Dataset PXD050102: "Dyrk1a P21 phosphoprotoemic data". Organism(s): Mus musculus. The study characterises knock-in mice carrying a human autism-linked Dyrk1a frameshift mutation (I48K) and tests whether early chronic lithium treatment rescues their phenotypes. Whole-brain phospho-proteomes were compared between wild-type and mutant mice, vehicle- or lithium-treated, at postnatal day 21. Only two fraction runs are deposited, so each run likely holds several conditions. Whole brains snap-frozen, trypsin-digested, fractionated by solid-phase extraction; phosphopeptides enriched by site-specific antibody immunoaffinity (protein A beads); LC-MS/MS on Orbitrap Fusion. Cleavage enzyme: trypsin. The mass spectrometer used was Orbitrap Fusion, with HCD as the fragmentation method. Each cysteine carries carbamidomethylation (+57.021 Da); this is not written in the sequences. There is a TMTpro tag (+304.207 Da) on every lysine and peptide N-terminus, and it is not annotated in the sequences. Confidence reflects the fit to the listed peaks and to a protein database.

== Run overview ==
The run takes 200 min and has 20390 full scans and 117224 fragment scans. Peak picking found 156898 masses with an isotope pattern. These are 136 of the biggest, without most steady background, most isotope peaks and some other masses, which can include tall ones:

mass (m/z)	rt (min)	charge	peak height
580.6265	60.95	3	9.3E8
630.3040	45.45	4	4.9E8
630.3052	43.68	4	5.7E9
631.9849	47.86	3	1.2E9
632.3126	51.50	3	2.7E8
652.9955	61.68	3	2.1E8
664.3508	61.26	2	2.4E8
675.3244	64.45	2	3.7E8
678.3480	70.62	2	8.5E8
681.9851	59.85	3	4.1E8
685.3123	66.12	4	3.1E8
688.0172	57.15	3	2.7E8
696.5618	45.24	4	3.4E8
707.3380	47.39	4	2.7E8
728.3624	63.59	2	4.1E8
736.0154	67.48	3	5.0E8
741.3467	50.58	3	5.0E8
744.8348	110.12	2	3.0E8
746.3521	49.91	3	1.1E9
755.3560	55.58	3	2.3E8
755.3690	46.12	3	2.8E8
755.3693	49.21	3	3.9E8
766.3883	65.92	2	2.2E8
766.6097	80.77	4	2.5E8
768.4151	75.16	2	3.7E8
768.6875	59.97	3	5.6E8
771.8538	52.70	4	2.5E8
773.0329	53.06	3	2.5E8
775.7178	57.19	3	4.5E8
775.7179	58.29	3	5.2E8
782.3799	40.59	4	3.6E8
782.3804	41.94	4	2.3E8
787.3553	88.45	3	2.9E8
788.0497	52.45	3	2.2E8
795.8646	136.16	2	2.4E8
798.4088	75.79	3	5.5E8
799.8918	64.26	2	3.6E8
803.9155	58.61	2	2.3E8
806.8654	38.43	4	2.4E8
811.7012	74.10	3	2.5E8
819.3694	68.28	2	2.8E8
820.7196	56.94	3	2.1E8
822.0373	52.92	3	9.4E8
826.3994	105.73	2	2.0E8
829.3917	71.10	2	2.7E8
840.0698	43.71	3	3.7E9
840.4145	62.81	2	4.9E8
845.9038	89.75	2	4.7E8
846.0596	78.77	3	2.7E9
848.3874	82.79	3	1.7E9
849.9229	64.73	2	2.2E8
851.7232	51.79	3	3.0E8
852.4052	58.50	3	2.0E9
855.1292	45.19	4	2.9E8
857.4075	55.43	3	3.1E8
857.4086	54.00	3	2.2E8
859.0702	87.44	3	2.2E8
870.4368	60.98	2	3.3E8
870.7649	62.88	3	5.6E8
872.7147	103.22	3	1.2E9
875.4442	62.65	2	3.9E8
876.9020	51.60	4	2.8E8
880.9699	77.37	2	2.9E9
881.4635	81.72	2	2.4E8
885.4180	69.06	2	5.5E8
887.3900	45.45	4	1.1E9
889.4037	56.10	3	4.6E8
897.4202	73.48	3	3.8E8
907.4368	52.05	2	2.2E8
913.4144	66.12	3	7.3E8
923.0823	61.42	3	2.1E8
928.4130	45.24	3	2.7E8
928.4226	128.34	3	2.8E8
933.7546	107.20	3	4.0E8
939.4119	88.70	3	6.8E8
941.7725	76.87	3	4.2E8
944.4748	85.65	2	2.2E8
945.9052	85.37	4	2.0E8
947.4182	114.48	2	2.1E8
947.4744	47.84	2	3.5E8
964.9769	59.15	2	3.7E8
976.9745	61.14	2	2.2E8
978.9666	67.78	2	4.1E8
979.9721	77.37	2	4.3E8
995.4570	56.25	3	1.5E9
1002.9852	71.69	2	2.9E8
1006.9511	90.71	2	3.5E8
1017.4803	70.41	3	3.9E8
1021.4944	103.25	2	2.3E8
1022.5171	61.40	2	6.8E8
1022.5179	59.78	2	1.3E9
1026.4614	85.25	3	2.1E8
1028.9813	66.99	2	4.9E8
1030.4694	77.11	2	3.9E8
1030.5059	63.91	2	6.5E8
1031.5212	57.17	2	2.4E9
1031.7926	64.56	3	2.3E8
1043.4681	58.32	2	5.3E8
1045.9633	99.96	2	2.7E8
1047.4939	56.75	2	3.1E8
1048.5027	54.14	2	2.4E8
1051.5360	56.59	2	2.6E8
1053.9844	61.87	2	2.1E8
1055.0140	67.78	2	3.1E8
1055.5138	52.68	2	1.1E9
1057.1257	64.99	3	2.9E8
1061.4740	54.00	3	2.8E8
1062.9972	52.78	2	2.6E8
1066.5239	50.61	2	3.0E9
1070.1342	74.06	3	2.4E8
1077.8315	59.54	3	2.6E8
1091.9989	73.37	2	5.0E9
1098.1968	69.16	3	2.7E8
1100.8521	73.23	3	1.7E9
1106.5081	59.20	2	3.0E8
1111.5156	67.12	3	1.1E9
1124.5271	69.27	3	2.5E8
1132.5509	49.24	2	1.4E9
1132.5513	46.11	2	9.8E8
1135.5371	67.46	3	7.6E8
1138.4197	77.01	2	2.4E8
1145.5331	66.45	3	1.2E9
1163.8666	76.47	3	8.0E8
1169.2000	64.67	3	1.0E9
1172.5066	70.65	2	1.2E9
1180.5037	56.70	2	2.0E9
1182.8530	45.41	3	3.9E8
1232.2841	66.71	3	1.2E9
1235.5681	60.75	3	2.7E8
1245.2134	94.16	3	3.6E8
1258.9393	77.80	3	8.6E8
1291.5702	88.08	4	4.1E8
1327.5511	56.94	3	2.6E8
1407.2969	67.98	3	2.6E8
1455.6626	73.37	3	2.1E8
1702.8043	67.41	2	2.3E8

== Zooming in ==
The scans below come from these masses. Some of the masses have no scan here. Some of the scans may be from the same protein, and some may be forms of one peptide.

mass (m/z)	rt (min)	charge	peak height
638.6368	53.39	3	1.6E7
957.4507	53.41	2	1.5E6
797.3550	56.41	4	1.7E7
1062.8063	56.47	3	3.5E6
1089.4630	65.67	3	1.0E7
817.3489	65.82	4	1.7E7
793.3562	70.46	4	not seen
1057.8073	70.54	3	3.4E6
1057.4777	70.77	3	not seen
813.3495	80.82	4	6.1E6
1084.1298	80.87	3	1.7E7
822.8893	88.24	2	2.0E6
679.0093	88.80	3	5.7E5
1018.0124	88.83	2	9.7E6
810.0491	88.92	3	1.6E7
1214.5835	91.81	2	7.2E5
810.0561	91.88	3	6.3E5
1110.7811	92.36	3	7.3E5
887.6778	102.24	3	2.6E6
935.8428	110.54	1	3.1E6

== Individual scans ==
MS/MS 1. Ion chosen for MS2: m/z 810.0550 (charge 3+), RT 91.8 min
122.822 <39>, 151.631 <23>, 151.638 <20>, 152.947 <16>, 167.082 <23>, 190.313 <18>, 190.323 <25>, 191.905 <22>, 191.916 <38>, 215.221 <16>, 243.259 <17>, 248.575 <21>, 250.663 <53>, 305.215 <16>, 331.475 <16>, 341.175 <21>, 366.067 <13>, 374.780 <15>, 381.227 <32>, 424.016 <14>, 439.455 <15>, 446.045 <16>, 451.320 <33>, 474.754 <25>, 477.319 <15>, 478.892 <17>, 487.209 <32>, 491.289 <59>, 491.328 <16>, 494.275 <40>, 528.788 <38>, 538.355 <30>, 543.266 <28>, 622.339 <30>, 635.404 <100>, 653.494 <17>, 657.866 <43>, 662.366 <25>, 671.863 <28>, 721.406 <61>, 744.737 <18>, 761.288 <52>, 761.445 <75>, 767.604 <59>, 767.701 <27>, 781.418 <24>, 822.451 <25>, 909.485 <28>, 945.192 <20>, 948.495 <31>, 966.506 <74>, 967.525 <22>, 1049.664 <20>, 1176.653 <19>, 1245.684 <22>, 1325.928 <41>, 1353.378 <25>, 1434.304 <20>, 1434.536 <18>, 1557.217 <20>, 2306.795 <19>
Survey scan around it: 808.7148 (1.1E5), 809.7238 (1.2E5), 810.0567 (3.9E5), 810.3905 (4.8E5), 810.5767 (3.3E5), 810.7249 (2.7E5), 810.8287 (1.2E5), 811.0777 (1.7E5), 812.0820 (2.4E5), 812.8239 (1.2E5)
Annotated peaks:
451.320,y_1 +K
538.355,y_2 +S
635.404,y_3 +P
543.266,y_7++
622.339,b_3 +TES
721.406,b_4 +V
822.451,b_5 +T
909.485,b_6 +S
966.506,b_7 +G
1176.653,b_9 +PL
761.445,y_5-H3PO4
381.227,y_5-H3PO4++
494.275,y_7-H3PO4++
948.495,b_7-H2O
1245.684,b_10-H3PO4
305.215,tag ion
Suggested sequence: TESVTSGPLS[Phospho]PEGS[Phospho]PSK (very high)

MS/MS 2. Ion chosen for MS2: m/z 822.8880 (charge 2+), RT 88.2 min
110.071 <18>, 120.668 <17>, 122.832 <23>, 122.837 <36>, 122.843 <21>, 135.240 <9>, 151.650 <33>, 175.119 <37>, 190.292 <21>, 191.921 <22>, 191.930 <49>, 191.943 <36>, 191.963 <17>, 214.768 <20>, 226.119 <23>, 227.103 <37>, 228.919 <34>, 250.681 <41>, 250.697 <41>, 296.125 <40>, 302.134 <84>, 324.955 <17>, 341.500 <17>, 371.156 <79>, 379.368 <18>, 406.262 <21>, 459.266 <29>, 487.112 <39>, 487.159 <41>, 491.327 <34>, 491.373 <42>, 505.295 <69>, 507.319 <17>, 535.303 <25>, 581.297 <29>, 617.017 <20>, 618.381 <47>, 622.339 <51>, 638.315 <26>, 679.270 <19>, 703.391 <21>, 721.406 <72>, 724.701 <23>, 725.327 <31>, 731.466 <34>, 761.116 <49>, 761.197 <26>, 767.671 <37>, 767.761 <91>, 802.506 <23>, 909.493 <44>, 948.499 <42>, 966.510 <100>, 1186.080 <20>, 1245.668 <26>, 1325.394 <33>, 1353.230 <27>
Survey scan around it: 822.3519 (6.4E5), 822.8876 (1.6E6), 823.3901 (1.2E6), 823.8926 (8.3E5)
Compared with scan 1, this peptide measures about 783.38 Da lighter. Shared peaks include scan 1's b_3, b_4, b_6 and b_7.
Annotated peaks:
302.134,y_3 +PEG
679.270,y_6 +PLS[Phospho]
406.262,b_1 +T
535.303,b_2 +E
622.339,b_3 +S
721.406,b_4 +V
909.493,b_6 +TS
966.510,b_7 +G
371.156,y_4-H3PO4
581.297,y_6-H3PO4
638.315,y_7-H3PO4
703.391,b_4-H2O
948.499,b_7-H2O
1245.668,b_10-H3PO4
507.319,a_2
Suggested sequence: TESVTSGPLS[Phospho]PEG (very high)

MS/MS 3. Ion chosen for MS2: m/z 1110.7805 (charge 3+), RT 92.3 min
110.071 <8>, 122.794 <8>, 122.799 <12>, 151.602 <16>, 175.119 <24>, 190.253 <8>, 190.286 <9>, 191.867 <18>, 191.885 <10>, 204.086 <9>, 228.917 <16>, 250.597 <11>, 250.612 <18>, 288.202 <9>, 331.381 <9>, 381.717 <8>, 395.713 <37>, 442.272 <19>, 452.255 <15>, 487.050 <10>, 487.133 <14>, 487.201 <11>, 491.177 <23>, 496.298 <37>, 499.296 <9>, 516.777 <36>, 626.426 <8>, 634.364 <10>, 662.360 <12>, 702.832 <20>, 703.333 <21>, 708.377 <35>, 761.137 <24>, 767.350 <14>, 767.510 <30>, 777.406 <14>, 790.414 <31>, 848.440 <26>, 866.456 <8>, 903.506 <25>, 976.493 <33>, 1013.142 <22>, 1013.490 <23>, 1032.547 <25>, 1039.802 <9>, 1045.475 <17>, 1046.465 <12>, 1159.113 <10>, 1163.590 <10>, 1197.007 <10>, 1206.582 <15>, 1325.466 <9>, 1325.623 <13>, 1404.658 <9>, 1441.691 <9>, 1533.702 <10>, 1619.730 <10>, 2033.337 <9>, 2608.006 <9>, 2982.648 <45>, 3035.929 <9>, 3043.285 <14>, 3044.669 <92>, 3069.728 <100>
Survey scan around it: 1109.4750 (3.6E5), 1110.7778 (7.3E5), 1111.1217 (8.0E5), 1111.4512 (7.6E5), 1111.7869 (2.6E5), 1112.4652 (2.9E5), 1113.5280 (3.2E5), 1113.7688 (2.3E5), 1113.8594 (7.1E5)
Annotated peaks:
175.119,y_1 +R
288.202,y_2 +L
496.298,y_4 +HA
708.377,y_6 +PD
442.272,b_1 +H
499.296,b_2 +G
662.360,b_3 +Y
790.414,b_4 +Q
395.713,b_4++
903.506,b_5 +L
452.255,b_5++
1032.547,b_6 +E
516.777,b_6++
1163.590,b_7 +M
777.406,y_7-H3PO4
848.440,y_8-H3PO4
976.493,y_10-H3PO4
1206.582,y_12-H3PO4
1404.658,b_10-H3PO4
702.832,b_10-H3PO4++
634.364,a_3
110.071,Imm-H
703.333,b_10-H3PO4++ isotope
Suggested sequence: HGYQLEMGS[Phospho]DVDT[Phospho]ETEGAAS[Phospho]PDHALR (high)

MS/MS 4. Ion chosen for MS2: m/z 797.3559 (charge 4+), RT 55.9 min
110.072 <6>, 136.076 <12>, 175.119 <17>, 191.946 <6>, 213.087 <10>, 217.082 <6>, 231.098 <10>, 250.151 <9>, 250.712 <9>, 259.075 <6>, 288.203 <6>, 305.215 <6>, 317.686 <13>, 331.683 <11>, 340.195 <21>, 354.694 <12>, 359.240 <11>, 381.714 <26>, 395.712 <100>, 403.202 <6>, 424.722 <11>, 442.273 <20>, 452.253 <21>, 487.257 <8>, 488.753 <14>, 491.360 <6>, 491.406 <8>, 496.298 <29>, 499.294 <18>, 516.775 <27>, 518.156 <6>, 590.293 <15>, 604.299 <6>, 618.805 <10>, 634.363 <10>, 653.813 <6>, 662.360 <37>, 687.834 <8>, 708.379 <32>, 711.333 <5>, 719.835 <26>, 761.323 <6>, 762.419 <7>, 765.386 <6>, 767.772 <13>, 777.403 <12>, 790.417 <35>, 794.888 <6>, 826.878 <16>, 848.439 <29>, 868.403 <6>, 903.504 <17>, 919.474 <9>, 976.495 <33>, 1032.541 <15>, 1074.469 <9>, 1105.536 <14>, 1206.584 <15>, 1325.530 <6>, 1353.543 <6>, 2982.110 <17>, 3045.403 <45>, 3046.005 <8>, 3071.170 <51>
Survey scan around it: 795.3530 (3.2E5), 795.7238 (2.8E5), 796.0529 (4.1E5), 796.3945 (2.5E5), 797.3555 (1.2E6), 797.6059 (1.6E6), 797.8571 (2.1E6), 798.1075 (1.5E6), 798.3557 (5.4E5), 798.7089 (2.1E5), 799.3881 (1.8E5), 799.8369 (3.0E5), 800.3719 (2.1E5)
Compared with scan 3, the neutral mass is about 143.93 Da lighter. The peaks in common include scan 3's b_5, b_5++, b_6, b_6++, y_1, y_2, y_4 and y_6.
Annotated peaks:
175.119,y_1 +R
288.203,y_2 +L
359.240,y_3 +A
496.298,y_4 +H
708.379,y_6 +PD
354.694,y_6++
1074.469,y_10
442.273,b_1 +H
499.294,b_2 +G
250.151,b_2++
662.360,b_3 +Y
331.683,b_3++
790.417,b_4 +Q
395.712,b_4++
903.504,b_5 +L
452.253,b_5++
1032.541,b_6 +E
516.775,b_6++
590.293,b_7++ +M[Oxidation]
618.805,b_8++ +G
719.835,b_10++ +SD
826.878,b_12++ +VD
777.403,y_7-H3PO4
848.439,y_8-H3PO4
424.722,y_8-H3PO4++
919.474,y_9-H3PO4
976.495,y_10-H3PO4
488.753,y_10-H3PO4++
1105.536,y_11-H3PO4
1206.584,y_12-H3PO4
653.813,b_9-NH3++
868.403,b_13-H2O++
634.363,a_3
762.419,a_4
213.087,int. PD
217.082,int. DT
231.098,int. TE
110.072,Imm-H
136.076,Imm-Y
305.215,tag ion
Suggested sequence: HGYQLEM[Oxidation]GSDVDTETEGAAS[Phospho]PDHALR (very high)

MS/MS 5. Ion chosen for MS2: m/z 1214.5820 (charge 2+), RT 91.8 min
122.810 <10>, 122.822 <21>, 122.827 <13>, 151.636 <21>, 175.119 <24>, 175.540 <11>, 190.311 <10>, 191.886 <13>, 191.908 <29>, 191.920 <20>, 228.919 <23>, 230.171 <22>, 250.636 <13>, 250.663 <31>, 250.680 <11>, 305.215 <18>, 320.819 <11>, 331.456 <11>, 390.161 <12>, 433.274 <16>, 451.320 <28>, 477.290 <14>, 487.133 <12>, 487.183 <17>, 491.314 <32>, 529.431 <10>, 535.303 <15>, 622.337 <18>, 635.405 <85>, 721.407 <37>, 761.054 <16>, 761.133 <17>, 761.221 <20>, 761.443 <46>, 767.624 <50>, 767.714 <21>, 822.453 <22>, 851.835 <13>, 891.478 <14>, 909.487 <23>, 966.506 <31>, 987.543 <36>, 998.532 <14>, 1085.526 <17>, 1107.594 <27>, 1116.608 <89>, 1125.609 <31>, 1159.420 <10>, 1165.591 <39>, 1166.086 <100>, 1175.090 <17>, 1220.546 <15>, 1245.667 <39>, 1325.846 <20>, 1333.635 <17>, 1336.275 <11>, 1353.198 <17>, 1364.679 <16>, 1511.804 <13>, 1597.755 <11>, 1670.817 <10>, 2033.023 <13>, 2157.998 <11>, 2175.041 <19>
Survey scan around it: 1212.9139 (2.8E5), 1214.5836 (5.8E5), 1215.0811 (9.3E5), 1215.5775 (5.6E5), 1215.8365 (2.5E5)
The same neutral mass as scan 1, at another charge and at about the same time. The peaks in common include scan 1's b_3, b_4, b_5, b_6, b_7, y_1 and y_3.
Annotated peaks:
451.320,y_1 +K
635.405,y_3 +PS
1085.526,y_7
535.303,b_2 +TE
622.337,b_3 +S
721.407,b_4 +V
822.453,b_5 +T
909.487,b_6 +S
966.506,b_7 +G
761.443,y_5-H3PO4
987.543,y_7-H3PO4
1364.679,y_10-H3PO4
891.478,b_6-H2O
1245.667,b_10-H3PO4
1165.591,p-H3PO4++
305.215,tag ion
1166.086,p-H3PO4++ isotope
Suggested sequence: TESVTSGPLS[Phospho]PEGS[Phospho]PSK (very high)

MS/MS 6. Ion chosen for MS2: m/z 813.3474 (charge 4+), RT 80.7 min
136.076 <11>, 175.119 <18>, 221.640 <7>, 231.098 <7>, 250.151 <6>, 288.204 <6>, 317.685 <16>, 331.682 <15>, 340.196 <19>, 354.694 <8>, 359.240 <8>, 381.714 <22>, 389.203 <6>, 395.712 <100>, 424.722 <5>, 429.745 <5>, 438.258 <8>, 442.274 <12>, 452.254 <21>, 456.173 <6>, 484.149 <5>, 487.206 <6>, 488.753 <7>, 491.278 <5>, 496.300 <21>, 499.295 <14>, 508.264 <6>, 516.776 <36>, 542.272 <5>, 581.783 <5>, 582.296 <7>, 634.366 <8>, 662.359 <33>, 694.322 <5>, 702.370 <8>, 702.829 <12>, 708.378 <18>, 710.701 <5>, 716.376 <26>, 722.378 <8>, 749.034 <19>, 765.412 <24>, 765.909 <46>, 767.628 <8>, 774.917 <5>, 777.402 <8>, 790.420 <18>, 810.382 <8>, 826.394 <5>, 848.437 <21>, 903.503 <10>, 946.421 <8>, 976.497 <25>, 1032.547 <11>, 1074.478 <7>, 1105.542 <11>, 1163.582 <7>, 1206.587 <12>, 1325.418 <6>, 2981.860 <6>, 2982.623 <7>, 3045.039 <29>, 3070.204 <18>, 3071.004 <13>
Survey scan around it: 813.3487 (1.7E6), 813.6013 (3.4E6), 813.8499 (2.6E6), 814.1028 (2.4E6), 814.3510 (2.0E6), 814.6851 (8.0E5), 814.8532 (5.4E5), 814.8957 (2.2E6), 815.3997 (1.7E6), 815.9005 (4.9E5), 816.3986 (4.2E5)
Against scan 3, the neutral mass is about 79.96 Da lighter. Recurring here: scan 3's b_5++, b_6, b_6++, b_7, y_1, y_2, y_4 and y_6.
Annotated peaks:
175.119,y_1 +R
288.204,y_2 +L
359.240,y_3 +A
496.300,y_4 +H
708.378,y_6 +PD
354.694,y_6++
946.421,y_8 +AS[Phospho]
1074.478,y_10 +GA
442.274,b_1 +H
221.640,b_1++
499.295,b_2 +G
250.151,b_2++
662.359,b_3 +Y
331.682,b_3++
790.420,b_4 +Q
395.712,b_4++
903.503,b_5 +L
452.254,b_5++
1032.547,b_6 +E
516.776,b_6++
1163.582,b_7 +M
582.296,b_7++
777.402,y_7-H3PO4
389.203,y_7-H3PO4++
848.437,y_8-H3PO4
424.722,y_8-H3PO4++
976.497,y_10-H3PO4
488.753,y_10-H3PO4++
1105.542,y_11-H3PO4
1206.587,y_12-H3PO4
508.264,b_6-NH3++
702.829,b_10-H3PO4++
634.366,a_3
231.098,int. TE
136.076,Imm-Y
Suggested sequence: HGYQLEMGS[Phospho]DVDTETEGAAS[Phospho]PDHALR (high)

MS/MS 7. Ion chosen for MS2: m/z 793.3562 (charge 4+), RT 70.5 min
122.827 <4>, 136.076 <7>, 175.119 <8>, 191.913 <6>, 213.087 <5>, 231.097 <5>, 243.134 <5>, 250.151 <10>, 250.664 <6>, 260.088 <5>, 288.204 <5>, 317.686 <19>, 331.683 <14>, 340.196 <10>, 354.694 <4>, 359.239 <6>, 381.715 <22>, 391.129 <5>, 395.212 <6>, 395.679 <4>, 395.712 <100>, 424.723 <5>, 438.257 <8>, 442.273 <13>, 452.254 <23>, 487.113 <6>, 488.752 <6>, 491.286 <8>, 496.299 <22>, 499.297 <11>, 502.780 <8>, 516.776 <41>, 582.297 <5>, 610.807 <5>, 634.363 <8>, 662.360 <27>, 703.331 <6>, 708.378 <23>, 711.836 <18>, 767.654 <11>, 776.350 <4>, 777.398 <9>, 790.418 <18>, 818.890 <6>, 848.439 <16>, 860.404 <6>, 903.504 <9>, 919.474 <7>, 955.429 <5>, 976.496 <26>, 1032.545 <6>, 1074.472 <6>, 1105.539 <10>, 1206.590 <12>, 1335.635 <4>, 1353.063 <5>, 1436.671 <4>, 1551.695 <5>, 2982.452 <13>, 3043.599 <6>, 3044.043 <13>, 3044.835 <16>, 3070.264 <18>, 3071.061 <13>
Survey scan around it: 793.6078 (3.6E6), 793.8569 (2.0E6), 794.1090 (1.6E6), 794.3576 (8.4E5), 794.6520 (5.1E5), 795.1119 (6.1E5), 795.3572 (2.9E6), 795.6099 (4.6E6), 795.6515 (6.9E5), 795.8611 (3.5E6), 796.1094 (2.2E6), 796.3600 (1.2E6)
Compared with scan 6, the neutral mass is about 79.96 Da lighter. Recurring here: scan 6's b_7++, y_1, y_2, y_3, y_4, y_6, y_6++ and y_10.
Annotated peaks:
175.119,y_1 +R
288.204,y_2 +L
359.239,y_3 +A
496.299,y_4 +H
708.378,y_6 +PD
354.694,y_6++
1074.472,y_10
442.273,b_1 +H
499.297,b_2 +G
250.151,b_2++
662.360,b_3 +Y
331.683,b_3++
790.418,b_4 +Q
395.712,b_4++
903.504,b_5 +L
452.254,b_5++
1032.545,b_6 +E
516.776,b_6++
582.297,b_7++ +M
610.807,b_8++ +G
711.836,b_10++ +SD
818.890,b_12++ +VD
777.398,y_7-H3PO4
848.439,y_8-H3PO4
424.723,y_8-H3PO4++
919.474,y_9-H3PO4
976.496,y_10-H3PO4
488.752,y_10-H3PO4++
1105.539,y_11-H3PO4
1206.590,y_12-H3PO4
1335.635,y_13-H3PO4
1436.671,y_14-H3PO4
1551.695,y_15-H3PO4
776.350,y_15-H3PO4++
955.429,y_19-H3PO4++
860.404,b_13-H2O++
634.363,a_3
213.087,int. PD
231.097,int. TE
243.134,int. LE
260.088,int. GSD
391.129,int. MGSD
136.076,Imm-Y
Suggested sequence: HGYQLEMGSDVDTETEGAAS[Phospho]PDHALR (very high)

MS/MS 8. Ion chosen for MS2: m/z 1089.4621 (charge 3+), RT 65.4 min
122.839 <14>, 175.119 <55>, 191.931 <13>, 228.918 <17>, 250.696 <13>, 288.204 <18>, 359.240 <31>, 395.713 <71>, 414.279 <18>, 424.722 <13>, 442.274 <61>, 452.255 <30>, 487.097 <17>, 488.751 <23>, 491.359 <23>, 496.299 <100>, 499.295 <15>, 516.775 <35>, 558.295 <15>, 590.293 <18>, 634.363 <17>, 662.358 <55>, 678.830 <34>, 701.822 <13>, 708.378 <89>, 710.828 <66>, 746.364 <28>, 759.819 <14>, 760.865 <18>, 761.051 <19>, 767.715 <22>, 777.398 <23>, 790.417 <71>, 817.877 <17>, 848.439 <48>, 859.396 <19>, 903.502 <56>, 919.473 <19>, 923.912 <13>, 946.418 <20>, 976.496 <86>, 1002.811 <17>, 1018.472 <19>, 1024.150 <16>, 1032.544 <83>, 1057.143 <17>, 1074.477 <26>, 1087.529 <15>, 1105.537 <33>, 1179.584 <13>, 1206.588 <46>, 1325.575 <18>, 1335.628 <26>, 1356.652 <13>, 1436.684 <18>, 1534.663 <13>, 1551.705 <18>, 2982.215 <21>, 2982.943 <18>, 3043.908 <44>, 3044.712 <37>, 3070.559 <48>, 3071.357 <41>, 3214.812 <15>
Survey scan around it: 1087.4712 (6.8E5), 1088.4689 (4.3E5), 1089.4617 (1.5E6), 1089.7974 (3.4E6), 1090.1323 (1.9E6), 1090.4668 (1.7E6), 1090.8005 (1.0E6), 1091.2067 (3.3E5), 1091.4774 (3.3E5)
Relative to scan 4, the neutral mass is about 79.97 Da heavier. Recurring here: scan 4's b_6++, b_7++, y_1, y_2, y_3, y_4, y_6 and y_10. Moved by the same mass, divided by the ion's charge: scan 4's b_10++ to 759.819.
Annotated peaks:
175.119,y_1 +R
288.204,y_2 +L
359.240,y_3 +A
496.299,y_4 +H
708.378,y_6 +PD
946.418,y_8 +AS[Phospho]
1074.477,y_10 +GA
1534.663,y_14
442.274,b_1 +H
499.295,b_2 +G
662.358,b_3 +Y
790.417,b_4 +Q
395.713,b_4++
903.502,b_5 +L
452.255,b_5++
1032.544,b_6 +E
516.775,b_6++
1179.584,b_7 +M[Oxidation]
590.293,b_7++
759.819,b_10++ +GS[Phospho]D
777.398,y_7-H3PO4
848.439,y_8-H3PO4
424.722,y_8-H3PO4++
919.473,y_9-H3PO4
976.496,y_10-H3PO4
488.751,y_10-H3PO4++
1105.537,y_11-H3PO4
1206.588,y_12-H3PO4
1335.628,y_13-H3PO4
1436.684,y_14-H3PO4
1551.705,y_15-H3PO4
710.828,b_10-H3PO4++
817.877,b_12-H3PO4++
414.279,a_1
634.363,a_3
Suggested sequence: HGYQLEM[Oxidation]GS[Phospho]DVDTETEGAAS[Phospho]PDHALR (very high)

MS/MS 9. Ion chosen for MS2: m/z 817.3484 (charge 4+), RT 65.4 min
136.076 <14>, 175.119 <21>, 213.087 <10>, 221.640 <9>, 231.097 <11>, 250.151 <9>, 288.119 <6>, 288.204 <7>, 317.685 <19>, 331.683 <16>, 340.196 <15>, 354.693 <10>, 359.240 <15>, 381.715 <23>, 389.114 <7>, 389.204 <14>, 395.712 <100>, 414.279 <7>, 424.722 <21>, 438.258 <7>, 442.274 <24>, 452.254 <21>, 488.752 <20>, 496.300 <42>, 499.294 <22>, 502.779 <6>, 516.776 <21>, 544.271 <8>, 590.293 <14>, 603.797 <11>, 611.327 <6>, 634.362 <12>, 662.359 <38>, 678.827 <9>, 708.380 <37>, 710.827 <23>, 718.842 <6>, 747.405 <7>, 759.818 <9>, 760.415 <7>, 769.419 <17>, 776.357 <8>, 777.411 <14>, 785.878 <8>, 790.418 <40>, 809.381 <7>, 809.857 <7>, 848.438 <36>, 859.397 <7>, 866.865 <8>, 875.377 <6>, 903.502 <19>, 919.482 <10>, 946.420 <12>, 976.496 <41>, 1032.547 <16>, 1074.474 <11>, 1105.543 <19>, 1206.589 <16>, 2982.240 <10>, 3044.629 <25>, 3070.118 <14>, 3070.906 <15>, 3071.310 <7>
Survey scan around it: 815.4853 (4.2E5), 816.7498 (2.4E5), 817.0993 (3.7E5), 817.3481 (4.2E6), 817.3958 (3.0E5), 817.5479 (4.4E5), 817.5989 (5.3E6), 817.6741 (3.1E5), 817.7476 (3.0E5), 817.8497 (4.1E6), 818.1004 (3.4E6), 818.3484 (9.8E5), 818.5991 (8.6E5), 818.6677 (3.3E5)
The same neutral mass as scan 8, in a different charge state and at about the same time. The peaks in common include scan 8's b_10++, y_1, y_2, y_3, y_4, y_6, y_8 and y_10.
Annotated peaks:
175.119,y_1 +R
288.204,y_2 +L
359.240,y_3 +A
496.300,y_4 +H
611.327,y_5 +D
708.380,y_6 +P
354.693,y_6++
875.377,y_7 +S[Phospho]
946.420,y_8 +A
1074.474,y_10 +GA
442.274,b_1 +H
221.640,b_1++
499.294,b_2 +G
250.151,b_2++
662.359,b_3 +Y
331.683,b_3++
790.418,b_4 +Q
395.712,b_4++
903.502,b_5 +L
452.254,b_5++
1032.547,b_6 +E
516.776,b_6++
590.293,b_7++ +M[Oxidation]
759.818,b_10++ +GS[Phospho]D
866.865,b_12++ +VD
389.204,y_7-H3PO4++
848.438,y_8-H3PO4
424.722,y_8-H3PO4++
919.482,y_9-H3PO4
976.496,y_10-H3PO4
488.752,y_10-H3PO4++
1105.543,y_11-H3PO4
1206.589,y_12-H3PO4
603.797,y_12-H3PO4++
718.842,y_14-H3PO4++
776.357,y_15-H3PO4++
710.827,b_10-H3PO4++
414.279,a_1
634.362,a_3
213.087,int. PD
231.097,int. TE
288.119,int. TEG
136.076,Imm-Y
Suggested sequence: HGYQLEM[Oxidation]GS[Phospho]DVDTETEGAAS[Phospho]PDHALR (very high)

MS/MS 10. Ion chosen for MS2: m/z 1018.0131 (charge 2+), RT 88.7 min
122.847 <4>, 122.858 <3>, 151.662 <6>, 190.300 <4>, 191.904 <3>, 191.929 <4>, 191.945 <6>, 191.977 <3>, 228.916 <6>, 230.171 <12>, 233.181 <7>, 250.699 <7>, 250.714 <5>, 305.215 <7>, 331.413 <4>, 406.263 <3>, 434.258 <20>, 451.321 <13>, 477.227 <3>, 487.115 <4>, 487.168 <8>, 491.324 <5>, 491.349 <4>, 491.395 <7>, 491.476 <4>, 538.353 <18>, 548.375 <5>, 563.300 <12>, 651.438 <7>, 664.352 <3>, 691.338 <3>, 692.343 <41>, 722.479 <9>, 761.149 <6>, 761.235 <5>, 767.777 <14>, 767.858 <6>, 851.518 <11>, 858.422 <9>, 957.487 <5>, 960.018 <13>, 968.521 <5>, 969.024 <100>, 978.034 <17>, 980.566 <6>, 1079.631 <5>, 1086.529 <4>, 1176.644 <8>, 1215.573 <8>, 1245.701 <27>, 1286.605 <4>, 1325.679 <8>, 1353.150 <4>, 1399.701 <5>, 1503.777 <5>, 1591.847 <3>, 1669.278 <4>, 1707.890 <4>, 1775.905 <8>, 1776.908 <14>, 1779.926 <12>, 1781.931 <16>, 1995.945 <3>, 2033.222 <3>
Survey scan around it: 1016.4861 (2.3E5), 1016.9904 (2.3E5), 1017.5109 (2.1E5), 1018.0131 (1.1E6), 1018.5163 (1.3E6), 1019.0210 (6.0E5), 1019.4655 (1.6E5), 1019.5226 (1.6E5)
Annotated peaks:
451.321,y_1 +K
538.353,y_2 +S
651.438,y_3 +L
722.479,y_4 +A
851.518,y_5 +E
980.566,y_6 +E
1079.631,y_7 +V
434.258,b_1 +E
563.300,b_2 +E
692.343,b_3 +E
1245.701,y_9-H3PO4
1325.679,y_9-H2O
1503.777,y_11-H3PO4
858.422,b_5-H3PO4
957.487,b_6-H3PO4
1086.529,b_7-H3PO4
1215.573,b_8-H3PO4
1286.605,b_9-H3PO4
1399.701,b_10-H3PO4
406.263,a_1
664.352,a_3
969.024,p-H3PO4++
305.215,tag ion
Suggested sequence: EEEPS[Phospho]VEEALSK (very high)

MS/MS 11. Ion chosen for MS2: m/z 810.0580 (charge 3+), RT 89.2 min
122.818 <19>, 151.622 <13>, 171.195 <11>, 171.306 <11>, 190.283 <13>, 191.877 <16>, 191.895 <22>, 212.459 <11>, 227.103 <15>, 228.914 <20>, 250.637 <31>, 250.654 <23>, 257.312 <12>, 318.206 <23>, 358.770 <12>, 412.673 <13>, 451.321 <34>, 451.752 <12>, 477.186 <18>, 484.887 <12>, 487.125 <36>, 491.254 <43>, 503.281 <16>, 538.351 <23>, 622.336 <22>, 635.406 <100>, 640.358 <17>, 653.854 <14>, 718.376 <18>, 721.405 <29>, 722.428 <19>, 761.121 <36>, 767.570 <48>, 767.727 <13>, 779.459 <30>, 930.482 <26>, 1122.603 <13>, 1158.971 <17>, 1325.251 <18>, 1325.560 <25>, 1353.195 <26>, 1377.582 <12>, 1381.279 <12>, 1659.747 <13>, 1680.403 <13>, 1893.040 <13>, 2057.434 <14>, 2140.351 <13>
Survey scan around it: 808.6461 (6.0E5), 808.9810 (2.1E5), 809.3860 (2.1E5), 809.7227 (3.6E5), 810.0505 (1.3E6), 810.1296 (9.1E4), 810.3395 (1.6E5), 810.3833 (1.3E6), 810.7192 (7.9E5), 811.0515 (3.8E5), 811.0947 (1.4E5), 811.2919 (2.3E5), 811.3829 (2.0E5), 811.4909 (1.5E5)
Same neutral mass as scan 5, at another charge, but 3 min earlier. A modification may sit on another residue here, which would move the fragments between the two sites. Recurring here: that scan's b_3, b_4, y_1 and y_3.
Annotated peaks:
451.321,y_1 +K
538.351,y_2 +S
635.406,y_3 +P
318.206,y_3++
779.459,y_5 +GS
503.281,y_7++ +PE
622.336,b_3 +TES
721.405,b_4 +V
Suggested sequence: TESVTS[Phospho]GPLS[Phospho]PEGSPSK (low); alternatively TESVT[Phospho]SGPLS[Phospho]PEGSPSK (very low); alternatively TESVT[Phospho]S[Phospho]GPLSPEGSPSK (very low)
The fragments leave the site open.

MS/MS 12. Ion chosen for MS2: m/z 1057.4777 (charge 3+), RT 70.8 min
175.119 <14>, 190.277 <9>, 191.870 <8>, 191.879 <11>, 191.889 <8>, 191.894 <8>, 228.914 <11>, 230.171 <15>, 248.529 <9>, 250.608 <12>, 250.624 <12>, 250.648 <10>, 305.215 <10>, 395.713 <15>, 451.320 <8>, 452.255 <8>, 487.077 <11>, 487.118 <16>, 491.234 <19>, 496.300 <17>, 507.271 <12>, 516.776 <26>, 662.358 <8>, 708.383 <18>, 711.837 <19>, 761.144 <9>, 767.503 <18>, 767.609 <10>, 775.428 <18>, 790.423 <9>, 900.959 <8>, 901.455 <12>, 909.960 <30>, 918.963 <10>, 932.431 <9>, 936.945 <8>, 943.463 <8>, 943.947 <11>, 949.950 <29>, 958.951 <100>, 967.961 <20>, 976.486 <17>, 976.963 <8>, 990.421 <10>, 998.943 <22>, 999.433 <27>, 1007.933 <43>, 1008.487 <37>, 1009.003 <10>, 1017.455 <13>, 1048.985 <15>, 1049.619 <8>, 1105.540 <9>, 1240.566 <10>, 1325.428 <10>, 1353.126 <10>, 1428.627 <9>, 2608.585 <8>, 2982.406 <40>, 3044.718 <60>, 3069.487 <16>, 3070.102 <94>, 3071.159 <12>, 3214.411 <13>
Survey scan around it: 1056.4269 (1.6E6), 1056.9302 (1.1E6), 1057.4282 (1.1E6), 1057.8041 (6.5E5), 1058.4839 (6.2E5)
Same neutral mass as scan 7, at another charge and at about the same time. Shared peaks include scan 7's b_4, b_4++, b_5++, b_6++, b_10++, y_1, y_4 and y_6.
Annotated peaks:
175.119,y_1 +R
496.300,y_4 +HAL
708.383,y_6 +PD
1017.455,y_9 +AAS[Phospho]
662.358,b_3 +HGY
790.423,b_4 +Q
395.713,b_4++
452.255,b_5++ +L
516.776,b_6++ +E
711.837,b_10++
1048.985,b_16++
999.433,y_9-H2O
1105.540,y_11-H3PO4
305.215,tag ion
Suggested sequence: HGYQLEMGSDVDTETEGAAS[Phospho]PDHALR (high)

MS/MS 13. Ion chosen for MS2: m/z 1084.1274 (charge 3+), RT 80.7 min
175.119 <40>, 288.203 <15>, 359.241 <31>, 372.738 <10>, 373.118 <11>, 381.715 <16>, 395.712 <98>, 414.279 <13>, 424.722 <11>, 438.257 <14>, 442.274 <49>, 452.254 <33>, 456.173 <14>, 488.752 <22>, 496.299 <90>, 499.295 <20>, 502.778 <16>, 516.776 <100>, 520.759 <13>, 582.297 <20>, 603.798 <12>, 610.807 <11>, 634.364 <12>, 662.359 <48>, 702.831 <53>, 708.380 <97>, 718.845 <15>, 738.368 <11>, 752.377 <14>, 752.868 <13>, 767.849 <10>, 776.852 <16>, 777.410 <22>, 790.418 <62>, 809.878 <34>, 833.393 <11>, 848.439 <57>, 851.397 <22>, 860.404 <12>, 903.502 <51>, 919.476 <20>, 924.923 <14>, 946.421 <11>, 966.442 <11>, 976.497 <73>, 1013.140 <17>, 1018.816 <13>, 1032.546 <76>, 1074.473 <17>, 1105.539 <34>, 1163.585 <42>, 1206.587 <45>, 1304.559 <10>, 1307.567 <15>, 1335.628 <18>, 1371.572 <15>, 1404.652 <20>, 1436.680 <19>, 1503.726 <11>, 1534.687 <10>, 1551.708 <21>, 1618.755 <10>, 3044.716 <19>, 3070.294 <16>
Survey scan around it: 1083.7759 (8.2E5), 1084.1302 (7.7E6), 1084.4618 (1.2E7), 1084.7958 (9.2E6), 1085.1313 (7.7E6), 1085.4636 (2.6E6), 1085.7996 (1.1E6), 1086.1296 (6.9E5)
The same neutral mass as scan 6, at another charge and at about the same time. Recurring here: scan 6's b_7++, y_1, y_2, y_3, y_4, y_6, y_8 and y_10.
Annotated peaks:
175.119,y_1 +R
288.203,y_2 +L
359.241,y_3 +A
496.299,y_4 +H
708.380,y_6 +PD
946.421,y_8 +AS[Phospho]
1074.473,y_10 +GA
1304.559,y_12 +TE
442.274,b_1 +H
499.295,b_2 +G
662.359,b_3 +Y
790.418,b_4 +Q
395.712,b_4++
903.502,b_5 +L
452.254,b_5++
1032.546,b_6 +E
516.776,b_6++
1163.585,b_7 +M
582.297,b_7++
610.807,b_8++ +G
848.439,y_8-H3PO4
424.722,y_8-H3PO4++
919.476,y_9-H3PO4
976.497,y_10-H3PO4
488.752,y_10-H3PO4++
1105.539,y_11-H3PO4
1206.587,y_12-H3PO4
603.798,y_12-H3PO4++
1335.628,y_13-H3PO4
1436.680,y_14-H3PO4
718.845,y_14-H3PO4++
1551.708,y_15-H3PO4
1404.652,b_10-H3PO4
702.831,b_10-H3PO4++
1503.726,b_11-H3PO4
1618.755,b_12-H3PO4
809.878,b_12-H3PO4++
860.404,b_13-H3PO4++
924.923,b_14-H3PO4++
414.279,a_1
634.364,a_3
Suggested sequence: HGYQLEMGS[Phospho]DVDTETEGAAS[Phospho]PDHALR (very high)

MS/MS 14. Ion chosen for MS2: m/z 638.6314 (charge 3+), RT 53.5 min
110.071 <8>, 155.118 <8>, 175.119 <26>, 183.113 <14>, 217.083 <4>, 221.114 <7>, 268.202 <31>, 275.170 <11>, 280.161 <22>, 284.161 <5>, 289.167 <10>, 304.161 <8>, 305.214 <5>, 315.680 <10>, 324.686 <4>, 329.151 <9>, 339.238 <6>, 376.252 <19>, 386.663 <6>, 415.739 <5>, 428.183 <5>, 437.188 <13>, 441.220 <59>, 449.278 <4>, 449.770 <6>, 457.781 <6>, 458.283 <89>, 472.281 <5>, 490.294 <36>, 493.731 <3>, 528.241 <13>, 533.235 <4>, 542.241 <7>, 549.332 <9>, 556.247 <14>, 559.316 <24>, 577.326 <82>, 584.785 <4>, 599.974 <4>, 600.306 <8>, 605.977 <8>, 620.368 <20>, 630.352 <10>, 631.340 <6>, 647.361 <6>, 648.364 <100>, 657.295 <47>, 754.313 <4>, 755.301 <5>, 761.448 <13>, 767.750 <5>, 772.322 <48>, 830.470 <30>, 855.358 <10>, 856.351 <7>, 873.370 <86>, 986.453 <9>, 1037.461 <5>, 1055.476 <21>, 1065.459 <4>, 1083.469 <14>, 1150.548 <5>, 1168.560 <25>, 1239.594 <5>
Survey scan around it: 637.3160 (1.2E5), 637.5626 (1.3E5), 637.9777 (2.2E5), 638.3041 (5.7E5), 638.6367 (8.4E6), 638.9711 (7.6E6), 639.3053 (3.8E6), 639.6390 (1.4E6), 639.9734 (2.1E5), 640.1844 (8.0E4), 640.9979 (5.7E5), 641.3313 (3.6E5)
Annotated peaks:
175.119,y_1 +R
304.161,y_2 +E
441.220,y_3 +H
221.114,y_3++
556.247,y_4 +D
657.295,y_5 +T
329.151,y_5++
772.322,y_6 +D
386.663,y_6++
873.370,y_7 +T
437.188,y_7++
986.453,y_8 +L
493.731,y_8++
376.252,b_1 +A
490.294,b_2 +N
577.326,b_3 +S
648.364,b_4 +A
761.448,b_5 +L
754.313,y_6-H2O
755.301,y_6-NH3
855.358,y_7-H2O
856.351,y_7-NH3
428.183,y_7-H2O++
1055.476,y_9-H3PO4
528.241,y_9-H3PO4++
1168.560,y_10-H3PO4
584.785,y_10-H3PO4++
472.281,b_2-H2O
559.316,b_3-H2O
630.352,b_4-H2O
631.340,b_4-NH3
830.470,b_6-H3PO4
1239.594,b_9-H2O
549.332,a_3
620.368,a_4
605.977,p-H3PO4+++
217.083,int. TD
110.071,Imm-H
305.214,tag ion
Suggested sequence: ANSALS[Phospho]LTDTDHER (high)

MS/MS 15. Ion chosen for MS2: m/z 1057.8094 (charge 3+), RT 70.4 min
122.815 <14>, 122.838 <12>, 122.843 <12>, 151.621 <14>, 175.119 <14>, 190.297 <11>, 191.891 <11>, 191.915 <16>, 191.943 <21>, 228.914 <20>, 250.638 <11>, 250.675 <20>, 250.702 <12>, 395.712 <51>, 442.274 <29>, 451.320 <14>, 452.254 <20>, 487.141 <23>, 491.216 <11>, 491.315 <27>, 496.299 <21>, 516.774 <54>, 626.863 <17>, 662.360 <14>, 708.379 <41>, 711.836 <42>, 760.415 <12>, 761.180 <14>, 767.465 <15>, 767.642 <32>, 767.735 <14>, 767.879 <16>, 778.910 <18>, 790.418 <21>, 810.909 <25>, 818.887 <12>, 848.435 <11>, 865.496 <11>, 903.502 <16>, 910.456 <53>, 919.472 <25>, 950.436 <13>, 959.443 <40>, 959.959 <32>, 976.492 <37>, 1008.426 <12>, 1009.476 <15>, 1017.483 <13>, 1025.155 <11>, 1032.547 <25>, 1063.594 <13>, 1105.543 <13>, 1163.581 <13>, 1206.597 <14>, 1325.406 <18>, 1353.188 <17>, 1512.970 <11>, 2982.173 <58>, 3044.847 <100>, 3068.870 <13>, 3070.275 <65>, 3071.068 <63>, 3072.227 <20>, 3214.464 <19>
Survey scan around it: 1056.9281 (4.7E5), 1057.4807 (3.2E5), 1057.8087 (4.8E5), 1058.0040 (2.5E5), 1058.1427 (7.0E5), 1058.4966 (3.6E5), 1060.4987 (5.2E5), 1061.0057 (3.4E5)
Annotated peaks:
175.119,y_1 +R
496.299,y_4 +HAL
708.379,y_6 +PD
442.274,b_1 +H
662.360,b_3 +GY
790.418,b_4 +Q
395.712,b_4++
903.502,b_5 +L
452.254,b_5++
1032.547,b_6 +E
516.774,b_6++
1163.581,b_7 +M
711.836,b_10++ +GSD
818.887,b_12++ +VD
848.435,y_8-H3PO4
919.472,y_9-H3PO4
976.492,y_10-H3PO4
1105.543,y_11-H3PO4
1206.597,y_12-H3PO4
Suggested sequence: HGYQLEMGSDVDTETEGAAS[Phospho]PDHALR picked at isotope +1 (very high)

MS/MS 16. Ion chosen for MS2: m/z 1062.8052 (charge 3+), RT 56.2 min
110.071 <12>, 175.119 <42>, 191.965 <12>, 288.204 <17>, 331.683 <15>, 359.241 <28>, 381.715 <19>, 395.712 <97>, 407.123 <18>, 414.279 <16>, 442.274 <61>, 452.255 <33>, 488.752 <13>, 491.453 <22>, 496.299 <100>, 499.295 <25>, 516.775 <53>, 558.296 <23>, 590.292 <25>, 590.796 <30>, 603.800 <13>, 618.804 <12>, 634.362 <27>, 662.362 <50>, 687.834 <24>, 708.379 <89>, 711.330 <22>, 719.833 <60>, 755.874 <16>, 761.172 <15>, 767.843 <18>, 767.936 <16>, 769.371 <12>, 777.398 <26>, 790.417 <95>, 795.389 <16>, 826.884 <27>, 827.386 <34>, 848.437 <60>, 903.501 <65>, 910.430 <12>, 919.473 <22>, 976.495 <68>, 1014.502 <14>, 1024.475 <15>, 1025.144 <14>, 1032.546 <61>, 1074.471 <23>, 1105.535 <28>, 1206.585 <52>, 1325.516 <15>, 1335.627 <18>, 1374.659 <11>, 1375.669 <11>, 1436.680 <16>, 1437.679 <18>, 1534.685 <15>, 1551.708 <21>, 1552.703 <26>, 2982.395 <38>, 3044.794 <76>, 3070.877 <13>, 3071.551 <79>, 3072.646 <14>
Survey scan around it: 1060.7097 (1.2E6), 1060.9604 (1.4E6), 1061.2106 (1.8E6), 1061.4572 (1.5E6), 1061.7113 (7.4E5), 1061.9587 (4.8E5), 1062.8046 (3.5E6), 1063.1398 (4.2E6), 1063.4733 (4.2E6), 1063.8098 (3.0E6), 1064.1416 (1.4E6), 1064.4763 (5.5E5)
Same neutral mass as scan 4, in a different charge state and at about the same time. Shared peaks include that scan's b_10++, b_12++, y_1, y_2, y_3, y_4, y_6 and y_10.
Annotated peaks:
175.119,y_1 +R
288.204,y_2 +L
359.241,y_3 +A
496.299,y_4 +H
708.379,y_6 +PD
1074.471,y_10
442.274,b_1 +H
499.295,b_2 +G
662.362,b_3 +Y
331.683,b_3++
790.417,b_4 +Q
395.712,b_4++
903.501,b_5 +L
452.255,b_5++
1032.546,b_6 +E
516.775,b_6++
590.292,b_7++ +M[Oxidation]
618.804,b_8++ +G
719.833,b_10++ +SD
769.371,b_11++ +V
826.884,b_12++ +D
777.398,y_7-H3PO4
848.437,y_8-H3PO4
919.473,y_9-H3PO4
976.495,y_10-H3PO4
488.752,y_10-H3PO4++
1105.535,y_11-H3PO4
1206.585,y_12-H3PO4
603.800,y_12-H3PO4++
1335.627,y_13-H3PO4
1436.680,y_14-H3PO4
1551.708,y_15-H3PO4
1374.659,b_10-CH4SO
414.279,a_1
634.362,a_3
407.123,int. M[Oxidation]GSD
110.071,Imm-H
590.796,b_7++ isotope
827.386,b_12++ isotope
1375.669,b_10-CH4SO isotope
1437.679,y_14-H3PO4 isotope
1552.703,y_15-H3PO4 isotope
Suggested sequence: HGYQLEM[Oxidation]GSDVDTETEGAAS[Phospho]PDHALR (very high)

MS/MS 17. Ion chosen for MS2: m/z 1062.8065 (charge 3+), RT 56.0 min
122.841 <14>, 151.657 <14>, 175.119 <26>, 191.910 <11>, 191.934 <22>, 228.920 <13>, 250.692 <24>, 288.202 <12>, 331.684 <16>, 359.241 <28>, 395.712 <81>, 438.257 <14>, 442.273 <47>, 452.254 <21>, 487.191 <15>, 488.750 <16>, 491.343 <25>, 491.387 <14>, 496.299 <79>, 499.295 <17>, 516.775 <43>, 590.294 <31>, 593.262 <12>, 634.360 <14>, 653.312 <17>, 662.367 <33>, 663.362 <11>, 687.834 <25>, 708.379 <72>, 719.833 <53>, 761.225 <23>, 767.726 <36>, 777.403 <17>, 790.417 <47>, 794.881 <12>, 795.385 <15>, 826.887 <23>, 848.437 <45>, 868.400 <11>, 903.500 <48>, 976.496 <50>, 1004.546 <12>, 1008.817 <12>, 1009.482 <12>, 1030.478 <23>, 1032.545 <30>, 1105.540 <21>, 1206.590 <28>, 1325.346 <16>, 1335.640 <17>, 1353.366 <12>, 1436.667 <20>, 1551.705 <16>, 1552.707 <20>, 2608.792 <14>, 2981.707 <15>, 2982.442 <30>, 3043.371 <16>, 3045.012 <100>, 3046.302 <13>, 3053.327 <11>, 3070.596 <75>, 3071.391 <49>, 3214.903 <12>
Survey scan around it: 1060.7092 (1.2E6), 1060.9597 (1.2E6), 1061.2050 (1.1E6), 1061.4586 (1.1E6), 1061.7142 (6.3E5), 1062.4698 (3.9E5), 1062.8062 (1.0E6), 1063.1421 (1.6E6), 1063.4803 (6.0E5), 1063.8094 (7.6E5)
The same neutral mass as scan 4, at another charge and at about the same time. The peaks in common include scan 4's b_7++, b_10++, b_12++, y_1, y_2, y_3, y_4 and y_6.
Annotated peaks:
175.119,y_1 +R
288.202,y_2 +L
359.241,y_3 +A
496.299,y_4 +H
708.379,y_6 +PD
442.273,b_1 +H
499.295,b_2 +G
331.684,b_3++ +Y
790.417,b_4 +Q
395.712,b_4++
903.500,b_5 +L
452.254,b_5++
1032.545,b_6 +E
516.775,b_6++
590.294,b_7++ +M[Oxidation]
719.833,b_10++ +GSD
826.887,b_12++ +VD
777.403,y_7-H3PO4
848.437,y_8-H3PO4
976.496,y_10-H3PO4
488.750,y_10-H3PO4++
1105.540,y_11-H3PO4
593.262,y_11-H2O++
1206.590,y_12-H3PO4
1335.640,y_13-H3PO4
1436.667,y_14-H3PO4
1551.705,y_15-H3PO4
653.312,b_9-H2O++
868.400,b_13-H2O++
634.360,a_3
1004.546,a_6
1552.707,y_15-H3PO4 isotope
Suggested sequence: HGYQLEM[Oxidation]GSDVDTETEGAAS[Phospho]PDHALR (very high)

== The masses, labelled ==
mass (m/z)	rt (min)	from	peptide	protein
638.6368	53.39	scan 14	ANSALS[Phospho]LTDTDHER	Tenm1
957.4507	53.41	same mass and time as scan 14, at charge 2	ANSALS[Phospho]LTDTDHER	Tenm1
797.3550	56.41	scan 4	HGYQLEM[Oxidation]GSDVDTETEGAAS[Phospho]PDHALR	Tenm1
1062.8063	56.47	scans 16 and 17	HGYQLEM[Oxidation]GSDVDTETEGAAS[Phospho]PDHALR	Tenm1
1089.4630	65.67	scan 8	HGYQLEM[Oxidation]GS[Phospho]DVDTETEGAAS[Phospho]PDHALR	Tenm1
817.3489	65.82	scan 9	HGYQLEM[Oxidation]GS[Phospho]DVDTETEGAAS[Phospho]PDHALR	Tenm1
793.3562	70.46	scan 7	HGYQLEMGSDVDTETEGAAS[Phospho]PDHALR	Tenm1
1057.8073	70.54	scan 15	HGYQLEMGSDVDTETEGAAS[Phospho]PDHALR picked at isotope +1	Tenm1
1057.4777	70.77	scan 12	HGYQLEMGSDVDTETEGAAS[Phospho]PDHALR	Tenm1
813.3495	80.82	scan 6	HGYQLEMGS[Phospho]DVDTETEGAAS[Phospho]PDHALR	Tenm1
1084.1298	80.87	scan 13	HGYQLEMGS[Phospho]DVDTETEGAAS[Phospho]PDHALR	Tenm1
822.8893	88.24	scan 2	TESVTSGPLS[Phospho]PEG	Add2
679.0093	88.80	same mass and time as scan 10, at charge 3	EEEPS[Phospho]VEEALSK	Add2
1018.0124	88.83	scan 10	EEEPS[Phospho]VEEALSK	Add2
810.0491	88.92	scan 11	TESVTS[Phospho]GPLS[Phospho]PEGSPSK (site uncertain)	Add2
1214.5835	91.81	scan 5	TESVTSGPLS[Phospho]PEGS[Phospho]PSK	Add2
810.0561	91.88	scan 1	TESVTSGPLS[Phospho]PEGS[Phospho]PSK	Add2
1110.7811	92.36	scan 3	HGYQLEMGS[Phospho]DVDT[Phospho]ETEGAAS[Phospho]PDHALR	Tenm1
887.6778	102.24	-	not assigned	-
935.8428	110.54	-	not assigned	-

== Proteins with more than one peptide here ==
- Scans 1, 2, 5, 10 and 11: 3 peptides of Beta-adducin (Add2, Q9QYB8). These scans cover residues 652-663 and 683-699 of its 725 residues.
- Scans 3, 4, 6, 7, 8, 9, 12, 13, 14, 15, 16 and 17: 2 peptides of Teneurin-1 (Tenm1, Q9WTS4). These scans cover residues 97-122 and 140-153 of its 2731 residues.